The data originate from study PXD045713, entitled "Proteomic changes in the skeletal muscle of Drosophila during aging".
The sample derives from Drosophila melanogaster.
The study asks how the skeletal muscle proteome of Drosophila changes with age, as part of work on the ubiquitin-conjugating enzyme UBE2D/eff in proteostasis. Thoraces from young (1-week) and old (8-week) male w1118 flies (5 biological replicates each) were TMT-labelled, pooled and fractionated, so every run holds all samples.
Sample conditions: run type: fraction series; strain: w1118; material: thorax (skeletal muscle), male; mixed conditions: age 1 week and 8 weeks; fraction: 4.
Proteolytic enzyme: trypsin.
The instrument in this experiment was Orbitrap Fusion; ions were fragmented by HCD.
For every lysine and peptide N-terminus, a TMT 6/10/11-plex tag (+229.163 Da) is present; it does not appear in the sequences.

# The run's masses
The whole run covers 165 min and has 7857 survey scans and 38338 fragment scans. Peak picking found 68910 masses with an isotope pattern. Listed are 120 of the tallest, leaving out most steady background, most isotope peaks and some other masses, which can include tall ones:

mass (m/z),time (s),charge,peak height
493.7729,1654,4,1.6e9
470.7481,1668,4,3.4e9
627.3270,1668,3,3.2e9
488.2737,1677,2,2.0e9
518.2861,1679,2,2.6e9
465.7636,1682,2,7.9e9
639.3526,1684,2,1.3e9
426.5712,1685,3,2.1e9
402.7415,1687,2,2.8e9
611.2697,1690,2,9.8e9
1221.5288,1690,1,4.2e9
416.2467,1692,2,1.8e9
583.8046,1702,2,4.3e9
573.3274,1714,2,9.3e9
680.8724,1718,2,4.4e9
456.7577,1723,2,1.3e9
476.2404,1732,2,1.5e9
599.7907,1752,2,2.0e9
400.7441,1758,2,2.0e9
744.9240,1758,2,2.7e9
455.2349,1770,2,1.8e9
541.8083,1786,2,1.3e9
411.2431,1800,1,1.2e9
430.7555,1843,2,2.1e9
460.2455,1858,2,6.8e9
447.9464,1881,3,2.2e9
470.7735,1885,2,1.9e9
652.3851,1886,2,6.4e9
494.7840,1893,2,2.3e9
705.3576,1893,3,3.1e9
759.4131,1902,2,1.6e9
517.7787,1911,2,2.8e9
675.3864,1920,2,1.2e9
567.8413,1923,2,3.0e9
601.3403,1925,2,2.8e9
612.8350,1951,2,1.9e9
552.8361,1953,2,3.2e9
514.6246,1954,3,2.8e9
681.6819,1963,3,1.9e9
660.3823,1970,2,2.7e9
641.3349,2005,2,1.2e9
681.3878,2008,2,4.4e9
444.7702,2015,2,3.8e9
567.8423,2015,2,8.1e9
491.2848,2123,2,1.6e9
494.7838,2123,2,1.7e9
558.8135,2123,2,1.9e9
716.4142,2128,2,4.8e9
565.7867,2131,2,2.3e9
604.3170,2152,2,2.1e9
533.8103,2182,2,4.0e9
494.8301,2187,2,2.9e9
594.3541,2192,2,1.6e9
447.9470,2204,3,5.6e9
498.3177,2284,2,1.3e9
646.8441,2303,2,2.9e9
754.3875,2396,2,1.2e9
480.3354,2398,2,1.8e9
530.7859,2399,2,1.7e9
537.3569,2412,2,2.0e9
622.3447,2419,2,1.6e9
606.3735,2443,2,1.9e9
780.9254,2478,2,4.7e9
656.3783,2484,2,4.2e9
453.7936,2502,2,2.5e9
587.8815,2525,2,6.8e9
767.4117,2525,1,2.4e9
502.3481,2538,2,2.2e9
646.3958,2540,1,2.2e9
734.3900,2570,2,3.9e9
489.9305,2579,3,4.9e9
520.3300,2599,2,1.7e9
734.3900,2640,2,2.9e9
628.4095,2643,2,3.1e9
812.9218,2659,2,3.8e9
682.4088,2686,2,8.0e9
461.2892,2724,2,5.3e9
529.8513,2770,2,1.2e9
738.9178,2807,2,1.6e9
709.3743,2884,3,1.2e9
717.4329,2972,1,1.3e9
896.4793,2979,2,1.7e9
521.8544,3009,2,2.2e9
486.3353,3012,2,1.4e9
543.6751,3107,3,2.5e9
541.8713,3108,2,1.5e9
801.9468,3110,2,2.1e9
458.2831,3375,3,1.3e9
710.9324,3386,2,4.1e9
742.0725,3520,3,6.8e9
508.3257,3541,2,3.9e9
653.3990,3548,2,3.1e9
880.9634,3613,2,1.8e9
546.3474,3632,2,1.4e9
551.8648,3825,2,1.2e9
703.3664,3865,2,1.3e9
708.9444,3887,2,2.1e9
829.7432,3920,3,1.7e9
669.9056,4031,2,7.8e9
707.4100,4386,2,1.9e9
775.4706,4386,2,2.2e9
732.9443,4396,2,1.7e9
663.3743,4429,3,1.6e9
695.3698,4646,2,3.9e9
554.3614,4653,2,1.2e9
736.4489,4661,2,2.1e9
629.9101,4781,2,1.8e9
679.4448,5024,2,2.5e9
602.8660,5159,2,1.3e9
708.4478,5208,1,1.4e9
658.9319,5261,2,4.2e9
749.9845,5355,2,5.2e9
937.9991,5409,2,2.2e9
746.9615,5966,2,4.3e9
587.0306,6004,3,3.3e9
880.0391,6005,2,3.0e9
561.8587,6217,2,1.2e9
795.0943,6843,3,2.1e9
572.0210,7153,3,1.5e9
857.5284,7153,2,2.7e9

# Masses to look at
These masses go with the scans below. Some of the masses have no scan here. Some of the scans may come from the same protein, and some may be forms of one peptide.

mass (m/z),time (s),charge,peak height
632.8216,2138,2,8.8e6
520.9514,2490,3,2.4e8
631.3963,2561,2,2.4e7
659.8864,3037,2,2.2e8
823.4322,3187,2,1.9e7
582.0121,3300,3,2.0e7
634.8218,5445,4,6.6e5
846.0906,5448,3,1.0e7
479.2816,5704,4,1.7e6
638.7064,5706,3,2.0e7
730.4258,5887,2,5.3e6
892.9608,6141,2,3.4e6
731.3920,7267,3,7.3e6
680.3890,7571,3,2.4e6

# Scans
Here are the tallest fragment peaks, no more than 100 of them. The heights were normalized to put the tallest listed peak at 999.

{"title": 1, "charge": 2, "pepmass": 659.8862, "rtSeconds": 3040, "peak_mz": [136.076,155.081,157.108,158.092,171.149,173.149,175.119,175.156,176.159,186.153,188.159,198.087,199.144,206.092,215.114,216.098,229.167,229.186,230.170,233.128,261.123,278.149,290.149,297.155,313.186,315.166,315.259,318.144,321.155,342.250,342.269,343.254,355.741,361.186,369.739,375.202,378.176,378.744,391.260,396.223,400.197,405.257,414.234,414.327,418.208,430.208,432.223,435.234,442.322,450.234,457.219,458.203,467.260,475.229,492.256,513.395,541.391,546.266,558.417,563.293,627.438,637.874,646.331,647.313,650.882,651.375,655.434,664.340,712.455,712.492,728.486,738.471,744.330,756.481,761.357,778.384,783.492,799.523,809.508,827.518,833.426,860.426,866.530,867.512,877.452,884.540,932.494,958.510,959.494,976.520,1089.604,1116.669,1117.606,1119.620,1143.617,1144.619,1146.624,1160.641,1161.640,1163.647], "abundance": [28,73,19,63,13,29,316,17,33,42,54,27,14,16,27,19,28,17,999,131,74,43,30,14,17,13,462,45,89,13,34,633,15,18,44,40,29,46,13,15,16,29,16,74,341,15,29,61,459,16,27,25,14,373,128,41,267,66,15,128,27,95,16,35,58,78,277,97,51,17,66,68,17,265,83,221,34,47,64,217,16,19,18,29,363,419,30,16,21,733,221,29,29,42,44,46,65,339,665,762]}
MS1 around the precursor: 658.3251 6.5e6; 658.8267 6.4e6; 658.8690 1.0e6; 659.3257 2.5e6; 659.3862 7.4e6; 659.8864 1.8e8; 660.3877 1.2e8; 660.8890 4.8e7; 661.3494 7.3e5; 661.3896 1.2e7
Fragment matches: y1 +R (175.119) | y3 +PY (435.234) | y4 +G (492.256) | y5 +A (563.293) | y6 +T (664.340) | y7 +N (778.384) | y8 +V (877.452) | y9 +V (976.520) | b1 +I (343.254) | b2 +V (442.322) | b3 +V (541.391) | b4 +N (655.434) | b5 +T (756.481) | b6 +A (827.518) | b7 +G (884.540) | y1-H2O (157.108) | y1-NH3 (158.092) | y2-NH3 (321.155) | y3-NH3 (418.208) | y4-NH3 (475.229) | y5-NH3 (546.266) | y6-H2O (646.331) | y6-NH3 (647.313) | y7-NH3 (761.357) | y8-NH3 (860.426) | y9-H2O (958.510) | y9-NH3 (959.494) | b5-H2O (738.471) | b6-H2O (809.508) | b7-H2O (866.530) | b7-NH3 (867.512) | a1 (315.259) | a2 (414.327) | a3 (513.395) | a4 (627.438) | a5 (728.486) | a6 (799.523) | prec-H2O^2 (650.882) | prec-NH3^2 (651.375) | GP internal (155.081) | VV-CO internal (171.149) | NT-H2O internal (198.087) | VV internal (199.144) | NT internal (216.098) | PY-CO internal (233.128) | PY internal (261.123) | VNT-H2O internal (297.155) | VVN internal (313.186) | VNT internal (315.166) | GPY internal (318.144) | VVNT internal (414.234) | imm Y (136.076) | cleaved tag (230.170)
Proposed peptides:
- IVVNTAGPYR, probability 0.99
From: AT14148p (Sccpdh1, Q9VN86)

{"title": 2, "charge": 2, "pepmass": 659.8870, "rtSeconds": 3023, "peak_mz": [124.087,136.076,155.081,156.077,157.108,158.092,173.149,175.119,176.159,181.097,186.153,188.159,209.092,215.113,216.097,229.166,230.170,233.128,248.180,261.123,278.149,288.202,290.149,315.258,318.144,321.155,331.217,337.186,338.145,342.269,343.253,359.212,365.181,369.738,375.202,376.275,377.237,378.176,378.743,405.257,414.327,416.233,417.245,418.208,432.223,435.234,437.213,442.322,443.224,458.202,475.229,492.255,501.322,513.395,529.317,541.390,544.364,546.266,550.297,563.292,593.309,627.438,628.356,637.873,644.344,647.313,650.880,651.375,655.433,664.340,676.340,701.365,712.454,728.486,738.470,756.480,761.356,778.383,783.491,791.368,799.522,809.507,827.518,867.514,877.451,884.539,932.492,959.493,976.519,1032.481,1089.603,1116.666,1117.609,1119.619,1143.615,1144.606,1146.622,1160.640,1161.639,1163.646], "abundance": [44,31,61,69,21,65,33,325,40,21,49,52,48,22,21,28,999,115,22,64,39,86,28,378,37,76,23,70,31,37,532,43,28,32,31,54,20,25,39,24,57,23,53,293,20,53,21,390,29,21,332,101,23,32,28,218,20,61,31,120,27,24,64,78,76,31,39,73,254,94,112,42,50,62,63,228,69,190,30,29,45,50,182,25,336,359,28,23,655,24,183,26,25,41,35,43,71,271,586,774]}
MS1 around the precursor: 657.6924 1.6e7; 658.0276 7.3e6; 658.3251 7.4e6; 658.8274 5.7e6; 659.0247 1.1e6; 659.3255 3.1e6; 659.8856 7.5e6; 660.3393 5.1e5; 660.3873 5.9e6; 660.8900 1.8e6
The same precursor as scan 1 and at about the same time. The peaks in common include that scan's y1, y3, y4, y5, y6, y7, y8 and y9.
Fragment matches: y1 +R (175.119) | y3 +PY (435.234) | y4 +G (492.255) | y5 +A (563.292) | y6 +T (664.340) | y7 +N (778.383) | y8 +V (877.451) | y9 +V (976.519) | b1 +I (343.253) | b2 +V (442.322) | b3 +V (541.390) | b4 +N (655.433) | b5 +T (756.480) | b6 +A (827.518) | b7 +G (884.539) | y1-H2O (157.108) | y1-NH3 (158.092) | y2-NH3 (321.155) | y3-NH3 (418.208) | y4-NH3 (475.229) | y5-NH3 (546.266) | y6-NH3 (647.313) | y7-NH3 (761.356) | y9-NH3 (959.493) | b5-H2O (738.470) | b6-H2O (809.507) | b7-NH3 (867.514) | a1 (315.258) | a2 (414.327) | a3 (513.395) | a4 (627.438) | a5 (728.486) | a6 (799.522) | prec-H2O^2 (650.880) | prec-NH3^2 (651.375) | GP internal (155.081) | NT internal (216.097) | PY-CO internal (233.128) | PY internal (261.123) | GPY internal (318.144) | imm Y (136.076) | cleaved tag (230.170)
Proposed peptides:
- IVVNTAGPYR, probability 0.99
From: AT14148p (Sccpdh1, Q9VN86)

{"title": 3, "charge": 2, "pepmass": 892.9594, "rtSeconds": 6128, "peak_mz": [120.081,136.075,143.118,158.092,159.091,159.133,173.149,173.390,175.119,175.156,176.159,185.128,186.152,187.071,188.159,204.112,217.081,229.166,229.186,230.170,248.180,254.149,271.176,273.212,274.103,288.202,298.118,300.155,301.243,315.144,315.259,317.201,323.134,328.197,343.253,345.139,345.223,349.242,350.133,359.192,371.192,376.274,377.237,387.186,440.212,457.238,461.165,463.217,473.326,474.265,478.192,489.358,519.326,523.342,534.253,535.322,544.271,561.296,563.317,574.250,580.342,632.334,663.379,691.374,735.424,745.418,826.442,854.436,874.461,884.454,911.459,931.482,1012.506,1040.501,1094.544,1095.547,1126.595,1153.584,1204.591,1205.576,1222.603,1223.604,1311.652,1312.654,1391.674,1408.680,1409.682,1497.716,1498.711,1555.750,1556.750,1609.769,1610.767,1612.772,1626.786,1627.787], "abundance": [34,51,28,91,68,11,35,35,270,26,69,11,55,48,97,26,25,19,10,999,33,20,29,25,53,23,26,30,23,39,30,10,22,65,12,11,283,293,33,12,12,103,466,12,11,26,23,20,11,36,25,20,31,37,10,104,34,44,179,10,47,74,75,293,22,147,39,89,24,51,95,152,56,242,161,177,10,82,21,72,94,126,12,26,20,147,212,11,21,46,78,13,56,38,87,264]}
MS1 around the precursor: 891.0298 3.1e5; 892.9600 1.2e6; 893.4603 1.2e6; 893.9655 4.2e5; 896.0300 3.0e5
Fragment matches: y1 +R (175.119) | y2 +L (288.202) | y3 +G (345.223) | y4 +E (474.265) | y5 +S (561.296) | y6 +A (632.334) | y7 +L (745.418) | y8 +E (874.461) | y9 +G (931.482) | y10 +Y (1094.544) | y11 +Q (1222.603) | y12 +W (1408.680) | b1 +F (377.237) | b2 +W (563.317) | b3 +Q (691.374) | b4 +Y (854.436) | b5 +G (911.459) | b6 +E (1040.501) | b7 +L (1153.584) | b9 +AS (1311.652) | b11 +EG (1497.716) | y1-NH3 (158.092) | y2-NH3 (271.176) | y3-NH3 (328.197) | y4-NH3 (457.238) | y5-NH3 (544.271) | y11-H2O (1204.591) | y11-NH3 (1205.576) | a1 (349.242) | a2 (535.322) | a3 (663.379) | a4 (826.442) | a6 (1012.506) | prec-NH3^2 (884.454) | LA internal (185.128) | GE internal (187.071) | SE internal (217.081) | SEG internal (274.103) | GEL internal (300.155) | WQ internal (315.144) | ASEG internal (345.139) | YGE internal (350.133) | GELA internal (371.192) | SEGL internal (387.186) | YGEL internal (463.217) | QYGE internal (478.192) | imm F (120.081) | imm Y (136.075) | imm W (159.091) | cleaved tag (230.170) | y10 iso1 (1095.547) | y11 iso1 (1223.604) | y12 iso1 (1409.682)
Proposed peptides:
- FWQYGELASEGLR, probability 0.99
From: Spondin-1 (Dmel\CG17739, Q7K3Y9)

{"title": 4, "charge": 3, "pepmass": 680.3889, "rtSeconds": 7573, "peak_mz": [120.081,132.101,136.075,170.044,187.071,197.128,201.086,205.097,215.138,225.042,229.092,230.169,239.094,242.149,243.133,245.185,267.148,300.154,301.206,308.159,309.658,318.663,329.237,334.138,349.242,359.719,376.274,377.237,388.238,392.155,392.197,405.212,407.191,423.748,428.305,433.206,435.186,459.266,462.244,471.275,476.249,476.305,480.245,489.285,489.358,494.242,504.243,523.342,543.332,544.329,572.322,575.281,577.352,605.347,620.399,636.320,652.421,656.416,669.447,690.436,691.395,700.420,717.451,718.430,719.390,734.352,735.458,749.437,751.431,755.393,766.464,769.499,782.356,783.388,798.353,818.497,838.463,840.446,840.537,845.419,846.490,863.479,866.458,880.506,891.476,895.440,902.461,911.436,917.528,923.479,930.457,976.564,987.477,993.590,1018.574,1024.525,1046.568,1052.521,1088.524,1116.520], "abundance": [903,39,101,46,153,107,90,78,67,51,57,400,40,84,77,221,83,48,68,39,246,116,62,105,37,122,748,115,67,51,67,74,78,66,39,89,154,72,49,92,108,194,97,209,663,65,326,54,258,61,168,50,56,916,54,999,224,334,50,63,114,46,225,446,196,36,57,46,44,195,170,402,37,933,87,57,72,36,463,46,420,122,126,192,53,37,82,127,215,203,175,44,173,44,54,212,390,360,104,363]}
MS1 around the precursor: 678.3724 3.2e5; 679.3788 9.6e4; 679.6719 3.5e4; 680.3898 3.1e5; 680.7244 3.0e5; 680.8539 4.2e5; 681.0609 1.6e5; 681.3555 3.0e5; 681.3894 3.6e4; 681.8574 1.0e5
Fragment matches: y1 +K (376.274) | y2 +L (489.358) | y2^2 (245.185) | y3 +Y (652.421) | y4 +N (766.464) | y5 +N (880.506) | y6 +I (993.590) | b1 +F (377.237) | b2 +V (476.305) | b3 +E (605.347) | b4 +L (718.430) | b5 +Q (846.490) | b6 +A (917.528) | b7 +E (1046.568) | y4-NH3 (749.437) | y5-NH3 (863.479) | y6-NH3 (976.564) | b4-H2O (700.420) | a1 (349.242) | a3 (577.352) | a4 (690.436) | a5 (818.497) | a7 (1018.574) | NNY internal (392.155) | imm F (120.081) | imm Y (136.075) | cleaved tag (230.169)
Proposed peptides:
- FVELQAEINNYLK, probability 0.99
From: RE08455p (CG4752, Q8MS45)
Probably mixed in: M[+15.9949]YEELLNSVPMLK (3+, m/z 681.04): y3 (620.399) | y4 (717.451) | b4 (798.353) | b5 (911.436) | b6 (1024.525)

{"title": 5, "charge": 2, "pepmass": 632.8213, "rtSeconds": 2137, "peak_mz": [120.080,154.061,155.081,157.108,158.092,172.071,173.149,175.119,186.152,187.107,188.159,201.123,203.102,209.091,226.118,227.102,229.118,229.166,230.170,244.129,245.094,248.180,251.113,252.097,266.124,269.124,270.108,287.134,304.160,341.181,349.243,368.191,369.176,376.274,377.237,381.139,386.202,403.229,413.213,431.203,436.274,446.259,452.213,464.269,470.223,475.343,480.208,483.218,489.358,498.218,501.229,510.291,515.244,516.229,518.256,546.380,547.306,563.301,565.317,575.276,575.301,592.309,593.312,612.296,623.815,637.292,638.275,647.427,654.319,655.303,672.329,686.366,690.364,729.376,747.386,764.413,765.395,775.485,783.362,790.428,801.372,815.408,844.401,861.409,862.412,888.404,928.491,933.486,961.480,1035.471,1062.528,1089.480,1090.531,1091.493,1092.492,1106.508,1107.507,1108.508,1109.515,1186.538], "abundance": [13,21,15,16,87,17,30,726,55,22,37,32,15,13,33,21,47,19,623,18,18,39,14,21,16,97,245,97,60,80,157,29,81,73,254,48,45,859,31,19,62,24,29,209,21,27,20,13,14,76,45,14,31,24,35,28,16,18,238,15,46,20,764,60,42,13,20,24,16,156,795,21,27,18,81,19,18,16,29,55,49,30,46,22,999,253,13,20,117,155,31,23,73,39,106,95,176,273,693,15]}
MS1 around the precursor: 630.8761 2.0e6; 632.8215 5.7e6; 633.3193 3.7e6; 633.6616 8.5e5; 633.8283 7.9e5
Fragment matches: y1 +R (175.119) | y2 +E (304.160) | y3 +V (403.229) | y4 +D (518.256) | y5 +G (575.276) | y6 +P (672.329) | y7 +E (801.372) | y8 +S (888.404) | b1 +F (377.237) | b2 +S (464.269) | b3 +E (593.312) | b4 +P (690.364) | b5 +G (747.386) | b6 +D (862.412) | b7 +V (961.480) | b8 +E (1090.531) | y1-H2O (157.108) | y1-NH3 (158.092) | y2-NH3 (287.134) | y3-NH3 (386.202) | y4-NH3 (501.229) | y6-H2O (654.319) | y6-NH3 (655.303) | y7-H2O (783.362) | b2-H2O (446.259) | b3-H2O (575.301) | b5-H2O (729.376) | b6-H2O (844.401) | a1 (349.243) | a2 (436.274) | a3 (565.317) | a7 (933.486) | a8 (1062.528) | prec-H2O^2 (623.815) | PG internal (155.081) | VE-CO internal (201.123) | EP-H2O internal (209.091) | EP internal (227.102) | VE internal (229.118) | PGD internal (270.108) | PGDV internal (369.176) | PGDVE internal (498.218) | imm F (120.080) | cleaved tag (230.170)
Proposed peptides:
- FSEPGDVER, probability 0.99
From: All trans-polyprenyl-diphosphate synthase PDSS1 (qless, Q9V9Z3)

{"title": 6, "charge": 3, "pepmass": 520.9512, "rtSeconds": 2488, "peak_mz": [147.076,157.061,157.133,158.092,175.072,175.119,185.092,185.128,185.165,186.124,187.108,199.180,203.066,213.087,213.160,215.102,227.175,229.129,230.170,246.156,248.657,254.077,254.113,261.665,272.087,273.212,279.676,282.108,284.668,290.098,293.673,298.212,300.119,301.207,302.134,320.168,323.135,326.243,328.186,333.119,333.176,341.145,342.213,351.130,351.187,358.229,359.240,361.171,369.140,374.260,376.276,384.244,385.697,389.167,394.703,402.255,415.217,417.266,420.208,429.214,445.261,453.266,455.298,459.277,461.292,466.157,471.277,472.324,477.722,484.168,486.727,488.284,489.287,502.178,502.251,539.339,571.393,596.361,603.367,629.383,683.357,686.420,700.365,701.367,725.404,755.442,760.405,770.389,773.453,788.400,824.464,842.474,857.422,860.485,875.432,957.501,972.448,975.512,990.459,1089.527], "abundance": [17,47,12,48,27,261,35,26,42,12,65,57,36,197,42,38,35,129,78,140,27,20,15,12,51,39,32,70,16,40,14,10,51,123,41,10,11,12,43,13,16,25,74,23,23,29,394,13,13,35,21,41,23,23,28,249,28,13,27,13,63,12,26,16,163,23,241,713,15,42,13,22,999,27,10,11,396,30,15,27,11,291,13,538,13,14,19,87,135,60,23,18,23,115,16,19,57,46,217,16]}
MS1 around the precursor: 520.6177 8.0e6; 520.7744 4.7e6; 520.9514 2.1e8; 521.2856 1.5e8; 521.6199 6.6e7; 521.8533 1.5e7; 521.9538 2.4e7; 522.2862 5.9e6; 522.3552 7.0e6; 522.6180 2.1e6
Fragment matches: y1 +R (175.119) | y2 +A (246.156) | y3 +I (359.240) | y4 +I (472.324) | y5 +V (571.393) | y6 +D (686.420) | y7 +S (773.453) | y8 +S (860.485) | y9 +D (975.512) | b1 +A (301.207) | b2 +T (402.255) | b3 +S (489.287) | b5 +PD (701.367) | b6 +S (788.400) | b7 +S (875.432) | b8 +D (990.459) | b9 +V (1089.527) | y1-NH3 (158.092) | y2-NH3 (229.129) | y3-NH3 (342.213) | y4-NH3 (455.298) | y7-H2O (755.442) | y8-H2O (842.474) | y9-H2O (957.501) | b2-H2O (384.244) | b3-H2O (471.277) | b5-H2O (683.357) | b6-H2O (770.389) | b7-H2O (857.422) | b8-H2O (972.448) | a1 (273.212) | a2 (374.260) | a3 (461.292) | a6 (760.405) | SS-CO internal (147.076) | SS-H2O internal (157.061) | IA-CO internal (157.133) | SS internal (175.072) | SP internal (185.092) | IA internal (185.128) | VI-CO internal (185.165) | DV-CO internal (187.108) | II-CO internal (199.180) | DS internal (203.066) | PD internal (213.087) | VI internal (213.160) | DV internal (215.102) | II internal (227.175) | DSS-H2O internal (272.087) | SPD-H2O internal (282.108) | DSS internal (290.098) | IIA internal (298.212) | SPD internal (300.119) | SDV internal (302.134) | VII internal (326.243) | DVI internal (328.186) | SSDV internal (389.167) | SDVI internal (415.217) | PDSSD internal (502.178) | cleaved tag (230.170)
Proposed peptides:
- ATSPDSSDVIIAR, probability 0.99
From: Cuticular protein 49Ae (Cpr49Ae, Q95RB2)

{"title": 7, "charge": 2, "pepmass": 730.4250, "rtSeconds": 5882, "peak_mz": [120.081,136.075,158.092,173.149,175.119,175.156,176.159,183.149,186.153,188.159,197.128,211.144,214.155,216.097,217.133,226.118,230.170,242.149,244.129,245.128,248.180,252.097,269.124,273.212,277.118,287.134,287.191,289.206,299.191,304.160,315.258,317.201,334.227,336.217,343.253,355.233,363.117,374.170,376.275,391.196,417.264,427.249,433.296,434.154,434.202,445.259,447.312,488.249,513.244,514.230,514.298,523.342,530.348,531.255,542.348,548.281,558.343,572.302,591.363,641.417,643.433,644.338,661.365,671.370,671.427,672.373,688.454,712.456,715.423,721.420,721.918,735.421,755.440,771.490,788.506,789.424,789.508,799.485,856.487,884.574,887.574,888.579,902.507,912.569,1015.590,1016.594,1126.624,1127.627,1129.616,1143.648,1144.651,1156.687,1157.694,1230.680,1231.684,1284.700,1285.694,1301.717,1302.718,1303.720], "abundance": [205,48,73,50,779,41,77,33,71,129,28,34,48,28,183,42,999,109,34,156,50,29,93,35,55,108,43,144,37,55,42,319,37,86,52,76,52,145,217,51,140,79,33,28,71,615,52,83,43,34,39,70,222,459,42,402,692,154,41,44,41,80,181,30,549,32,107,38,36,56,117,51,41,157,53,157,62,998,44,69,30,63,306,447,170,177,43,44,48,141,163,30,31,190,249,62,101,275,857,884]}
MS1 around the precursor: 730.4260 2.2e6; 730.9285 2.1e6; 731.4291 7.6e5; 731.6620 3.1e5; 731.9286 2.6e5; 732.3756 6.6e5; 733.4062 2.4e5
Fragment matches: y1 +R (175.119) | y2 +E (304.160) | y4 +PF (548.281) | y5 +L (661.365) | y6 +Q (789.424) | y7 +L (902.507) | y8 +I (1015.590) | y9 +Q (1143.648) | b1 +S (317.201) | b2 +Q (445.259) | b3 +I (558.343) | b4 +L (671.427) | b5 +Q (799.485) | b6 +L (912.569) | b8 +PF (1156.687) | y1-NH3 (158.092) | y2-NH3 (287.134) | y3-NH3 (434.202) | y4-NH3 (531.255) | y5-NH3 (644.338) | y9-NH3 (1126.624) | b2-H2O (427.249) | a1 (289.206) | a2 (417.264) | a3 (530.348) | a4 (643.433) | a5 (771.490) | a6 (884.574) | prec-H2O^2 (721.420) | prec-NH3^2 (721.918) | LP-CO internal (183.149) | LP internal (211.144) | QI-CO internal (214.155) | PF-CO internal (217.133) | QI internal (242.149) | PF internal (245.128) | FE internal (277.118) | QIL internal (355.233) | PFE internal (374.170) | imm F (120.081) | cleaved tag (230.170) | y8 iso1 (1016.594) | y9-NH3 iso1 (1127.627) | y9 iso1 (1144.651) | b8 iso1 (1157.694)
Proposed peptides:
- SQILQLPFER, probability 0.99
From: GH18514p (Spn47C, Q7K508)

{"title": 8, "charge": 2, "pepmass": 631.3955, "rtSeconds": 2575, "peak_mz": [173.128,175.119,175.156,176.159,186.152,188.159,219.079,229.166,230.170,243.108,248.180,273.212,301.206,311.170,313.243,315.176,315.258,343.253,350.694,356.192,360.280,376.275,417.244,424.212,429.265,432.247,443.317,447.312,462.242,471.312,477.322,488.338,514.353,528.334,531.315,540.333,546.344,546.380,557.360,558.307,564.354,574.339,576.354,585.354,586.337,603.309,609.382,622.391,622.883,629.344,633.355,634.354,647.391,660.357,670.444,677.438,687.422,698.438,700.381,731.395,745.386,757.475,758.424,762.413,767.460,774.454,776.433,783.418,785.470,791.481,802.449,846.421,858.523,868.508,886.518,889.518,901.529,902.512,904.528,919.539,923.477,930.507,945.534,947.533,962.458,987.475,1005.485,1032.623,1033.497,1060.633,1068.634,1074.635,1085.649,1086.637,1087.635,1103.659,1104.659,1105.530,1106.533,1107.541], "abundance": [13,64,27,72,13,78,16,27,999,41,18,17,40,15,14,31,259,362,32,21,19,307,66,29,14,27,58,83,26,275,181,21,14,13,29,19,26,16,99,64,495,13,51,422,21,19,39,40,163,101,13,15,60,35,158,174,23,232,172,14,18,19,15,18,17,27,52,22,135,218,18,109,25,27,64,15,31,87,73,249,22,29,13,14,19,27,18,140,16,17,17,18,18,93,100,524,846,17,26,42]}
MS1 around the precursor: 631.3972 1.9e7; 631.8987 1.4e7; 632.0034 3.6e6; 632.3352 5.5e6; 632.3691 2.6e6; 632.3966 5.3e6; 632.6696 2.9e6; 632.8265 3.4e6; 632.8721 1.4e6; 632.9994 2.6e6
Fragment matches: y1 +K (376.275) | y2 +T (477.322) | y3 +S (564.354) | y4 +I (677.438) | y5 +N (791.481) | y6 +Q (919.539) | b1 +L (343.253) | b2 +Q (471.312) | b3 +N (585.354) | b4 +I (698.438) | b5 +S (785.470) | b6 +T (886.518) | y3-H2O (546.344) | y5-NH3 (774.454) | y6-H2O (901.529) | y6-NH3 (902.512) | b5-H2O (767.460) | b6-H2O (868.508) | a1 (315.258) | a2 (443.317) | a3 (557.360) | a4 (670.444) | a5 (757.475) | a6 (858.523) | prec-H2O^2 (622.391) | prec-NH3^2 (622.883) | QN internal (243.108) | QNI internal (356.192) | cleaved tag (230.170)
Proposed peptides:
- LQNISTK, probability 0.99
From: GH07914p (BG:DS00941.11, Q961T9)

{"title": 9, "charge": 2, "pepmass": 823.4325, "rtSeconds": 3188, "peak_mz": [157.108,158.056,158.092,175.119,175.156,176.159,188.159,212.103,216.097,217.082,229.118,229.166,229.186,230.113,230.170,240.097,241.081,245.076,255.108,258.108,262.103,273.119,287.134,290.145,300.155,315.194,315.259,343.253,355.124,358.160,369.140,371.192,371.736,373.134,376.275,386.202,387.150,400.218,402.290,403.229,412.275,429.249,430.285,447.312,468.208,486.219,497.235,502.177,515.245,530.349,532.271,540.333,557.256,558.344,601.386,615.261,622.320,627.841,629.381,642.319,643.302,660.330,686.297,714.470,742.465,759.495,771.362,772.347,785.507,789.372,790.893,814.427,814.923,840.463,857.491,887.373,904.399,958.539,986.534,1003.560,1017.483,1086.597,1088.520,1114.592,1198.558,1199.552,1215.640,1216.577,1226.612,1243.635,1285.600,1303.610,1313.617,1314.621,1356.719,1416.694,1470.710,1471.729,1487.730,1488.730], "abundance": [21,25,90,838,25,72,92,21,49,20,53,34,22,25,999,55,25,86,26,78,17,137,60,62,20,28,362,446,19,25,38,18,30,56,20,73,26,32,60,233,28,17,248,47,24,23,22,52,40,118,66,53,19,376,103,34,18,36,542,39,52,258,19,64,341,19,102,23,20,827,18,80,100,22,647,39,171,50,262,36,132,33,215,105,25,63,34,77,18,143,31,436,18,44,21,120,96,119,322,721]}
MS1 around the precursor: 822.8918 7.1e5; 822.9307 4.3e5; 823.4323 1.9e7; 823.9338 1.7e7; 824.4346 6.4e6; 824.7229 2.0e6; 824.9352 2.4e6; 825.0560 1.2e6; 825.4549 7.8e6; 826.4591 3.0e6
Fragment matches: y1 +R (175.119) | y2 +D (290.145) | y3 +L (403.229) | y4 +E (532.271) | y5 +Q (660.330) | y6 +E (789.372) | y7 +D (904.399) | y8 +I (1017.483) | y9 +A (1088.520) | y10 +Q (1216.577) | y11 +S (1303.610) | b1 +L (343.253) | b2 +S (430.285) | b3 +Q (558.344) | b4 +A (629.381) | b5 +I (742.465) | b6 +D (857.491) | b7 +E (986.534) | b8 +Q (1114.592) | b9 +E (1243.635) | b10 +L (1356.719) | y1-H2O (157.108) | y1-NH3 (158.092) | y2-NH3 (273.119) | y3-NH3 (386.202) | y4-NH3 (515.245) | y5-H2O (642.319) | y5-NH3 (643.302) | y6-H2O (771.362) | y6-NH3 (772.347) | y7-NH3 (887.373) | y10-H2O (1198.558) | y10-NH3 (1199.552) | y11-H2O (1285.600) | b2-H2O (412.275) | b3-H2O (540.333) | b6-NH3 (840.463) | b9-NH3 (1226.612) | a1 (315.259) | a2 (402.290) | a3 (530.349) | a4 (601.386) | a5 (714.470) | a7 (958.539) | a8 (1086.597) | a9 (1215.640) | prec-H2O^2 (814.427) | prec-NH3^2 (814.923) | SQ internal (216.097) | DE-CO internal (217.082) | ID internal (229.118) | EQ-CO internal (230.113) | EQ-H2O internal (240.097) | DE internal (245.076) | EQ internal (258.108) | SQA internal (287.134) | AID internal (300.155) | DEQ-H2O internal (355.124) | IDE internal (358.160) | EQE-H2O internal (369.140) | QEL internal (371.192) | DEQ internal (373.134) | EQE internal (387.150) | SQAI internal (400.218) | IDEQ internal (486.219) | DEQE internal (502.177) | cleaved tag (230.170)
Proposed peptides:
- LSQAIDEQELDR, probability 0.99
From: GH07914p (BG:DS00941.11, Q961T9)

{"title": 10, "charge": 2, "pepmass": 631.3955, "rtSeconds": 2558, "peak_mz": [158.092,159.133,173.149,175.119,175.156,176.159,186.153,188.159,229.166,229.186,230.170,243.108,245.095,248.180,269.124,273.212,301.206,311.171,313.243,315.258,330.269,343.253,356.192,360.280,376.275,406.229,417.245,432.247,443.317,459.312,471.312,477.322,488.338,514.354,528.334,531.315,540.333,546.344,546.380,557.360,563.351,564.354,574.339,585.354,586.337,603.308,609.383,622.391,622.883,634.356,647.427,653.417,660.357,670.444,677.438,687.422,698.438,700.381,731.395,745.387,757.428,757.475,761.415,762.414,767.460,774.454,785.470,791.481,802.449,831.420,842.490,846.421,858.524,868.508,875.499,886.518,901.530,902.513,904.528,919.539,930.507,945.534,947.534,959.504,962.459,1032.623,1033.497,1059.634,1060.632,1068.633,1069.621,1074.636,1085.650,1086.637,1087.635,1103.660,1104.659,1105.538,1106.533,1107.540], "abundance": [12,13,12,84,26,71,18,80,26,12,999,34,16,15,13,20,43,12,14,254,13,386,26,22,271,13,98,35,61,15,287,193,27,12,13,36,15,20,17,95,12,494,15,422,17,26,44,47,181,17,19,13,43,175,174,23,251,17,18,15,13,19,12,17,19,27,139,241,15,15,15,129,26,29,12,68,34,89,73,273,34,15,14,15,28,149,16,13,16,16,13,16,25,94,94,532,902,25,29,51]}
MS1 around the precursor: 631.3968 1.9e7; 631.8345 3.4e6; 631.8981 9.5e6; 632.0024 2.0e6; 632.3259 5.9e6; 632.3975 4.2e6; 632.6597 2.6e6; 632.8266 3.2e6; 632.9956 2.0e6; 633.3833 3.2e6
Same precursor as scan 8 and at about the same time. Shared peaks include that scan's b5, b6, y1, y2, y3, y4, y5 and y6.
Fragment matches: y1 +K (376.275) | y2 +T (477.322) | y3 +S (564.354) | y4 +I (677.438) | y5 +N (791.481) | y6 +Q (919.539) | b1 +L (343.253) | b2 +Q (471.312) | b3 +N (585.354) | b4 +I (698.438) | b5 +S (785.470) | b6 +T (886.518) | y2-H2O (459.312) | y3-H2O (546.344) | y5-NH3 (774.454) | y6-H2O (901.530) | y6-NH3 (902.513) | b5-H2O (767.460) | b6-H2O (868.508) | a1 (315.258) | a2 (443.317) | a3 (557.360) | a4 (670.444) | a5 (757.475) | a6 (858.524) | prec-H2O^2 (622.391) | prec-NH3^2 (622.883) | QN internal (243.108) | QNI internal (356.192) | cleaved tag (230.170)
Proposed peptides:
- LQNISTK, probability 0.99
From: GH07914p (BG:DS00941.11, Q961T9)

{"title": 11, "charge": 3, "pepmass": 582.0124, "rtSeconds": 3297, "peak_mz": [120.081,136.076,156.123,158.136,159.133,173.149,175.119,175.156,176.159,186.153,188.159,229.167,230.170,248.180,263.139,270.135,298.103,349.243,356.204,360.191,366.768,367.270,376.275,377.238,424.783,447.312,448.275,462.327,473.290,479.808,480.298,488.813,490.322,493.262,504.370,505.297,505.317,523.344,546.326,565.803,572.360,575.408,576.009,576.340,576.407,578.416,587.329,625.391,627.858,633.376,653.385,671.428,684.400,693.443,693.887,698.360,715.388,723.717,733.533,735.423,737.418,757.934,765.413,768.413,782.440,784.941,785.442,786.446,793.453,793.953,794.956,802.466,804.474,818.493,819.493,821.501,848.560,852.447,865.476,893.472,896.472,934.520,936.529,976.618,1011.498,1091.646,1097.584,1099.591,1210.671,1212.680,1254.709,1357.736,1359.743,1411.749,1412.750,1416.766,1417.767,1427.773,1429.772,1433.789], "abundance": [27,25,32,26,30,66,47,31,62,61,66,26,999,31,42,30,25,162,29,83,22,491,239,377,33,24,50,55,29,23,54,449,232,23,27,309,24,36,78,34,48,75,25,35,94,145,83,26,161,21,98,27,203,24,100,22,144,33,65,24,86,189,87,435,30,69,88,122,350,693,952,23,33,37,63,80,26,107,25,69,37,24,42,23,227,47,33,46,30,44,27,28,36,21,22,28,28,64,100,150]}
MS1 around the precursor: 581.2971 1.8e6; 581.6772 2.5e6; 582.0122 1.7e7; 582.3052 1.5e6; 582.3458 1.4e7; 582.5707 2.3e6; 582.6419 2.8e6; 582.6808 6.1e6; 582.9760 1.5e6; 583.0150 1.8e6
Fragment matches: y1 +K (376.275) | y2 +K (733.533) | y2^2 (367.270) | y3 +D (848.560) | y3^2 (424.783) | y4 +Q (976.618) | y4^2 (488.813) | y5 +D (1091.646) | y5^2 (546.326) | y6 +Y (1254.709) | y6^2 (627.858) | y7^2 +L (684.400) | b1 +F (377.238) | b2 +L (490.322) | b3 +Y (653.385) | b4 +D (768.413) | b5 +Q (896.472) | b6 +D (1011.498) | y4-H2O^2 (479.808) | y4-NH3^2 (480.298) | a1 (349.243) | a2 (462.327) | a3 (625.391) | prec-H2O^3 (576.009) | prec-NH3^3 (576.340) | imm F (120.081) | imm Y (136.076) | cleaved tag (230.170)
Proposed peptides:
- FLYDQDKK, probability 0.99
From: AT14148p (Sccpdh1, Q9VN86)

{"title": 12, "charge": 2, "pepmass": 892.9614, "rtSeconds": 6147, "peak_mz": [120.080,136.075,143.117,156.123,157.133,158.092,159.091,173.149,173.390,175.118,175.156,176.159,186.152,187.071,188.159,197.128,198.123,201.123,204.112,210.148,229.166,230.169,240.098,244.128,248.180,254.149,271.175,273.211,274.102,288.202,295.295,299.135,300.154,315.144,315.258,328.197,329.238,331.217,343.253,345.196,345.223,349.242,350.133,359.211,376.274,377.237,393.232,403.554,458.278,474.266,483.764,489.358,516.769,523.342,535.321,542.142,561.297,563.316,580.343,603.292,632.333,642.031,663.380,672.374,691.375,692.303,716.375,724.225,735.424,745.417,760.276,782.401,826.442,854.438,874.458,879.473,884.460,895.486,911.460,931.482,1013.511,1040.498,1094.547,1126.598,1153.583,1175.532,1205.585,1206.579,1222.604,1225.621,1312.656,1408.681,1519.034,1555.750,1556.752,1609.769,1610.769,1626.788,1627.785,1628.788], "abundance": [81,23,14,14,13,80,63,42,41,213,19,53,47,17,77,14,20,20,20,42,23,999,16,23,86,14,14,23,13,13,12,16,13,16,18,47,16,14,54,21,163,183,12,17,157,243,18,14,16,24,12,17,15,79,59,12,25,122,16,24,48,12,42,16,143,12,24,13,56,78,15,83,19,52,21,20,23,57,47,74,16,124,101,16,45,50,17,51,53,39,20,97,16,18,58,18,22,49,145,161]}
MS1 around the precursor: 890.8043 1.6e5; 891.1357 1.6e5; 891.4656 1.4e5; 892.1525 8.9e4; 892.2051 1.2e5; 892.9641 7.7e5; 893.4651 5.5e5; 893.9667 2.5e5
The same precursor as scan 3 and at about the same time. Recurring here: that scan's y5, y6, y7, y8, y9, y10, y11 and y12.
Fragment matches: y1 +R (175.118) | y2 +L (288.202) | y3 +G (345.223) | y4 +E (474.266) | y5 +S (561.297) | y6 +A (632.333) | y7 +L (745.417) | y8 +E (874.458) | y9 +G (931.482) | y10 +Y (1094.547) | y11 +Q (1222.604) | y12 +W (1408.681) | b1 +F (377.237) | b2 +W (563.316) | b3 +Q (691.375) | b4 +Y (854.438) | b5 +G (911.460) | b6 +E (1040.498) | b7 +L (1153.583) | y1-NH3 (158.092) | y2-NH3 (271.175) | y3-NH3 (328.197) | y11-NH3 (1205.585) | y11-NH3^2 (603.292) | a1 (349.242) | a2 (535.321) | a3 (663.380) | a4 (826.442) | GE internal (187.071) | SEG internal (274.102) | GEL internal (300.154) | WQ internal (315.144) | YGE internal (350.133) | imm F (120.080) | imm Y (136.075) | imm W (159.091) | cleaved tag (230.169)
Proposed peptides:
- FWQYGELASEGLR, probability 0.99
From: Spondin-1 (Dmel\CG17739, Q7K3Y9)

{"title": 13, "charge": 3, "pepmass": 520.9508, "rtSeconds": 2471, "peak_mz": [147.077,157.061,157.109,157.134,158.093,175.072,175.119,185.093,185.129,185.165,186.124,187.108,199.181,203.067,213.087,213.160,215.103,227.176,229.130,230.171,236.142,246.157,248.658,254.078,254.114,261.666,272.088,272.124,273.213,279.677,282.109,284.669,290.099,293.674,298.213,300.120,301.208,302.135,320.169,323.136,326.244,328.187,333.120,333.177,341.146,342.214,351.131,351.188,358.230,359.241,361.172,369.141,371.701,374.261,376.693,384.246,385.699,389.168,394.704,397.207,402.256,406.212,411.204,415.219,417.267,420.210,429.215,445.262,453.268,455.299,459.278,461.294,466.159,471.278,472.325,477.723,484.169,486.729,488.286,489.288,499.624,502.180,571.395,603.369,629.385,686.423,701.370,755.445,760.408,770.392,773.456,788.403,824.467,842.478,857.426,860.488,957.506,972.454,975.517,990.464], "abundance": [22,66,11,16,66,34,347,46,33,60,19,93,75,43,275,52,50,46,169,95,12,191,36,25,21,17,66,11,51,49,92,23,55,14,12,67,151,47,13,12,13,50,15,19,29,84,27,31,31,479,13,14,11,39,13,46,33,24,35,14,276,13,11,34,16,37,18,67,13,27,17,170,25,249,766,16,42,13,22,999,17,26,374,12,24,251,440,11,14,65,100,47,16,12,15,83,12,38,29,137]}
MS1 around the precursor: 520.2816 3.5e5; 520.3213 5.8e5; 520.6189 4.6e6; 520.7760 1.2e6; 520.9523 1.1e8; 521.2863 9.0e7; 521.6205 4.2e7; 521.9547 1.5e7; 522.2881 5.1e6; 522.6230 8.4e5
Same precursor as scan 6 and at about the same time. Shared peaks include scan 6's y2, y3, y4, y5, y6, y7, y8 and y9.
Fragment matches: y1 +R (175.119) | y2 +A (246.157) | y3 +I (359.241) | y4 +I (472.325) | y5 +V (571.395) | y6 +D (686.423) | y7 +S (773.456) | y8 +S (860.488) | y9 +D (975.517) | b1 +A (301.208) | b2 +T (402.256) | b3 +S (489.288) | b5 +PD (701.370) | b6 +S (788.403) | b8 +SD (990.464) | y1-H2O (157.109) | y1-NH3 (158.093) | y2-NH3 (229.130) | y3-NH3 (342.214) | y4-NH3 (455.299) | y7-H2O (755.445) | y8-H2O (842.478) | y9-H2O (957.506) | b2-H2O (384.246) | b3-H2O (471.278) | b6-H2O (770.392) | b7-H2O (857.426) | b8-H2O (972.454) | a1 (273.213) | a2 (374.261) | a3 (461.294) | a6 (760.408) | SS-CO internal (147.077) | SS-H2O internal (157.061) | IA-CO internal (157.134) | SS internal (175.072) | SP internal (185.093) | IA internal (185.129) | VI-CO internal (185.165) | DV-CO internal (187.108) | II-CO internal (199.181) | DS internal (203.067) | PD internal (213.087) | VI internal (213.160) | DV internal (215.103) | II internal (227.176) | DSS-H2O internal (272.088) | SPD-H2O internal (282.109) | DSS internal (290.099) | IIA internal (298.213) | SPD internal (300.120) | SDV internal (302.135) | VII internal (326.244) | DVI internal (328.187) | SSDV internal (389.168) | SDVI internal (415.219) | PDSSD internal (502.180) | cleaved tag (230.171)
Proposed peptides:
- ATSPDSSDVIIAR, probability 0.99
From: Cuticular protein 49Ae (Cpr49Ae, Q95RB2)

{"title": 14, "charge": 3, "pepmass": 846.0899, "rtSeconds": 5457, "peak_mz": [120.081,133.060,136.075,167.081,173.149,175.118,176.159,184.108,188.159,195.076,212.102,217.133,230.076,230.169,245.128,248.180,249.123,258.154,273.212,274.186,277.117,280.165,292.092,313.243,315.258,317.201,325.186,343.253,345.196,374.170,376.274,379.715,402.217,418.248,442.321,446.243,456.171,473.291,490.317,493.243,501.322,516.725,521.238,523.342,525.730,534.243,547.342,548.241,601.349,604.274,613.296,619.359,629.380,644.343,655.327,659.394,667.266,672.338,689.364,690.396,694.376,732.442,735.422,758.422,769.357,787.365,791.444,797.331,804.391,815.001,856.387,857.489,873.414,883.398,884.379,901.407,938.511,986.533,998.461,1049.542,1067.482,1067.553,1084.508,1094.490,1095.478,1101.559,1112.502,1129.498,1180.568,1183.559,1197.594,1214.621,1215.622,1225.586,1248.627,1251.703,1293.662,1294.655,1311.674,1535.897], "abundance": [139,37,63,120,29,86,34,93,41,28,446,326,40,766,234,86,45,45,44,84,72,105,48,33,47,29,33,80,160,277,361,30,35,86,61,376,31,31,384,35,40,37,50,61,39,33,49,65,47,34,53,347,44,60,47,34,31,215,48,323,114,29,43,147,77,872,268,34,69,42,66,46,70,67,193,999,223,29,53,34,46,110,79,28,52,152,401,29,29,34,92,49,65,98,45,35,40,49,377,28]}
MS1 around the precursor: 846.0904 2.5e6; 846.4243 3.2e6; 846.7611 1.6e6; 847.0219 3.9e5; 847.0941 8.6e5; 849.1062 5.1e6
Fragment matches: y1 +K (376.274) | y2 +N (490.317) | y3 +E (619.359) | y4 +A (690.396) | y5 +T (791.444) | y6 +F (938.511) | y7 +E (1067.553) | y8 +F (1214.621) | y9 +P (1311.674) | b1 +D (345.196) | b2 +T (446.243) | b4 +PE (672.338) | b5 +D (787.365) | b6 +N (901.407) | b7 +P (998.461) | b8 +N (1112.502) | b9 +I (1225.586) | y2-NH3 (473.291) | y3-H2O (601.349) | y7-H2O (1049.542) | y8-NH3 (1197.594) | y9-H2O (1293.662) | y9-NH3 (1294.655) | b5-H2O (769.357) | b6-H2O (883.398) | b6-NH3 (884.379) | b8-H2O (1094.490) | b8-NH3 (1095.478) | a1 (317.201) | a2 (418.248) | a4 (644.343) | a6 (873.414) | a8 (1084.508) | NP-CO internal (184.108) | NP internal (212.102) | PF-CO internal (217.133) | DN internal (230.076) | PF internal (245.128) | FT internal (249.123) | FE internal (277.117) | PNI internal (325.186) | PFE internal (374.170) | PEDN internal (456.171) | PFEF internal (521.238) | PEDNPN internal (667.266) | imm F (120.081) | cleaved tag (230.169) | y8 iso1 (1215.622)
Proposed peptides:
- DTPEDNPNIPFEFTAENK, probability 0.99
From: GH08937p (ND-24, Q7JYN2)

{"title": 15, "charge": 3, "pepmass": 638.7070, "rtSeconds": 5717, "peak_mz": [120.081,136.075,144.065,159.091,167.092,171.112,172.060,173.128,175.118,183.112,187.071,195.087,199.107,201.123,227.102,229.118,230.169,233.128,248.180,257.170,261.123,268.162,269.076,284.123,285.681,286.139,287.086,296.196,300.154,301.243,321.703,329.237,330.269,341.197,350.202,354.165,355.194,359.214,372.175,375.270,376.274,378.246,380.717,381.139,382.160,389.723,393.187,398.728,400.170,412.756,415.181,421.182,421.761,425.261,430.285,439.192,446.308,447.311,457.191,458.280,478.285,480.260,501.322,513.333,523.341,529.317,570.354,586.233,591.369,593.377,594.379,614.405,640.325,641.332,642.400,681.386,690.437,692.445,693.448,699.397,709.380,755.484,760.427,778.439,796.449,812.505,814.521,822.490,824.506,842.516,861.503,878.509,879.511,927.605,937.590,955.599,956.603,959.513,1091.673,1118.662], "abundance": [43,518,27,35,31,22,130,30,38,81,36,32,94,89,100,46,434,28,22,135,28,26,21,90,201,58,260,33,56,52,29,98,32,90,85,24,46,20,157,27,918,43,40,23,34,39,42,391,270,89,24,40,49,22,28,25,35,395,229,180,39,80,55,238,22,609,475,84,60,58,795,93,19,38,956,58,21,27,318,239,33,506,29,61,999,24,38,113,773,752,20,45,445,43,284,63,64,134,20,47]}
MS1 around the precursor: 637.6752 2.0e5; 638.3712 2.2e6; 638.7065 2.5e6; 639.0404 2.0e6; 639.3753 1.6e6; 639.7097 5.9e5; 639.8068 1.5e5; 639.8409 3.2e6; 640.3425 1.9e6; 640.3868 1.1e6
Fragment matches: y1 +K (376.274) | y2 +H (513.333) | y2^2 (257.170) | y3 +G (570.354) | y3^2 (285.681) | y4 +E (699.397) | y4^2 (350.202) | y5 +P (796.449) | y5^2 (398.728) | y6 +Y (959.513) | y6^2 (480.260) | b1 +V (329.237) | b2 +E (458.280) | b3 +A (529.317) | b4 +I (642.400) | b5 +L (755.484) | b6 +S (842.516) | b7 +I (955.599) | b8 +Y (1118.662) | y4-H2O (681.386) | y4-H2O^2 (341.197) | y5-H2O (778.439) | y5-H2O^2 (389.723) | b6-H2O (824.506) | b7-H2O (937.590) | a1 (301.243) | a2 (430.285) | a3 (501.322) | a4 (614.405) | a6 (814.521) | a7 (927.605) | GH-CO internal (167.092) | LS-CO internal (173.128) | LS-H2O internal (183.112) | EG internal (187.071) | GH internal (195.087) | PE-CO internal (199.107) | LS internal (201.123) | PE internal (227.102) | YP-CO internal (233.128) | YP internal (261.123) | PEG internal (284.123) | PEGH internal (421.182) | imm Y (136.075) | cleaved tag (230.169) | b7 iso1 (956.603)
Proposed peptides:
- VEAILSIYPEGHK, probability 0.99
From: GH08937p (ND-24, Q7JYN2)

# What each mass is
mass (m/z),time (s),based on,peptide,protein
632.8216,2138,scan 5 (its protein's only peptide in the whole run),FSEPGDVER,qless (rests on one peptide)
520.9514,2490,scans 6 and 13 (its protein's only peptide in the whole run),ATSPDSSDVIIAR,Cpr49Ae (rests on one peptide)
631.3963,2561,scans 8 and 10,LQNISTK,GH07914p (Q961T9)
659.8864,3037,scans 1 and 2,IVVNTAGPYR,Sccpdh1
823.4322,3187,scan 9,LSQAIDEQELDR,GH07914p (Q961T9)
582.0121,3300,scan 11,FLYDQDKK,Sccpdh1
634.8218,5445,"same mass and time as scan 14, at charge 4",DTPEDNPNIPFEFTAENK,ND-24
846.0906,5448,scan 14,DTPEDNPNIPFEFTAENK,ND-24
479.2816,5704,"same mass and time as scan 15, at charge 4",VEAILSIYPEGHK,ND-24
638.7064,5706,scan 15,VEAILSIYPEGHK,ND-24
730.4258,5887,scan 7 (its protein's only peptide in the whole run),SQILQLPFER,Spn47C (rests on one peptide)
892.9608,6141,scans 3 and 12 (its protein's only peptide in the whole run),FWQYGELASEGLR,Spondin-1 (Q7K3Y9) (rests on one peptide)
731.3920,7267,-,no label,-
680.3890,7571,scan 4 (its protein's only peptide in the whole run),FVELQAEINNYLK,RE08455p (Q8MS45) (rests on one peptide)

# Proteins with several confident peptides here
- Scans 1, 2 and 11: 2 peptides of AT14148p (Sccpdh1, Q9VN86). These scans cover residues 84-93 and 257-264 of its 430 residues.
- Scans 8, 9 and 10: 2 peptides of GH07914p (BG:DS00941.11, Q961T9). These scans cover residues 83-94 and 135-141 of its 170 residues.
- Scans 14 and 15: 2 peptides of GH08937p (ND-24, Q7JYN2). These scans cover residues 63-80 and 83-95 of its 269 residues.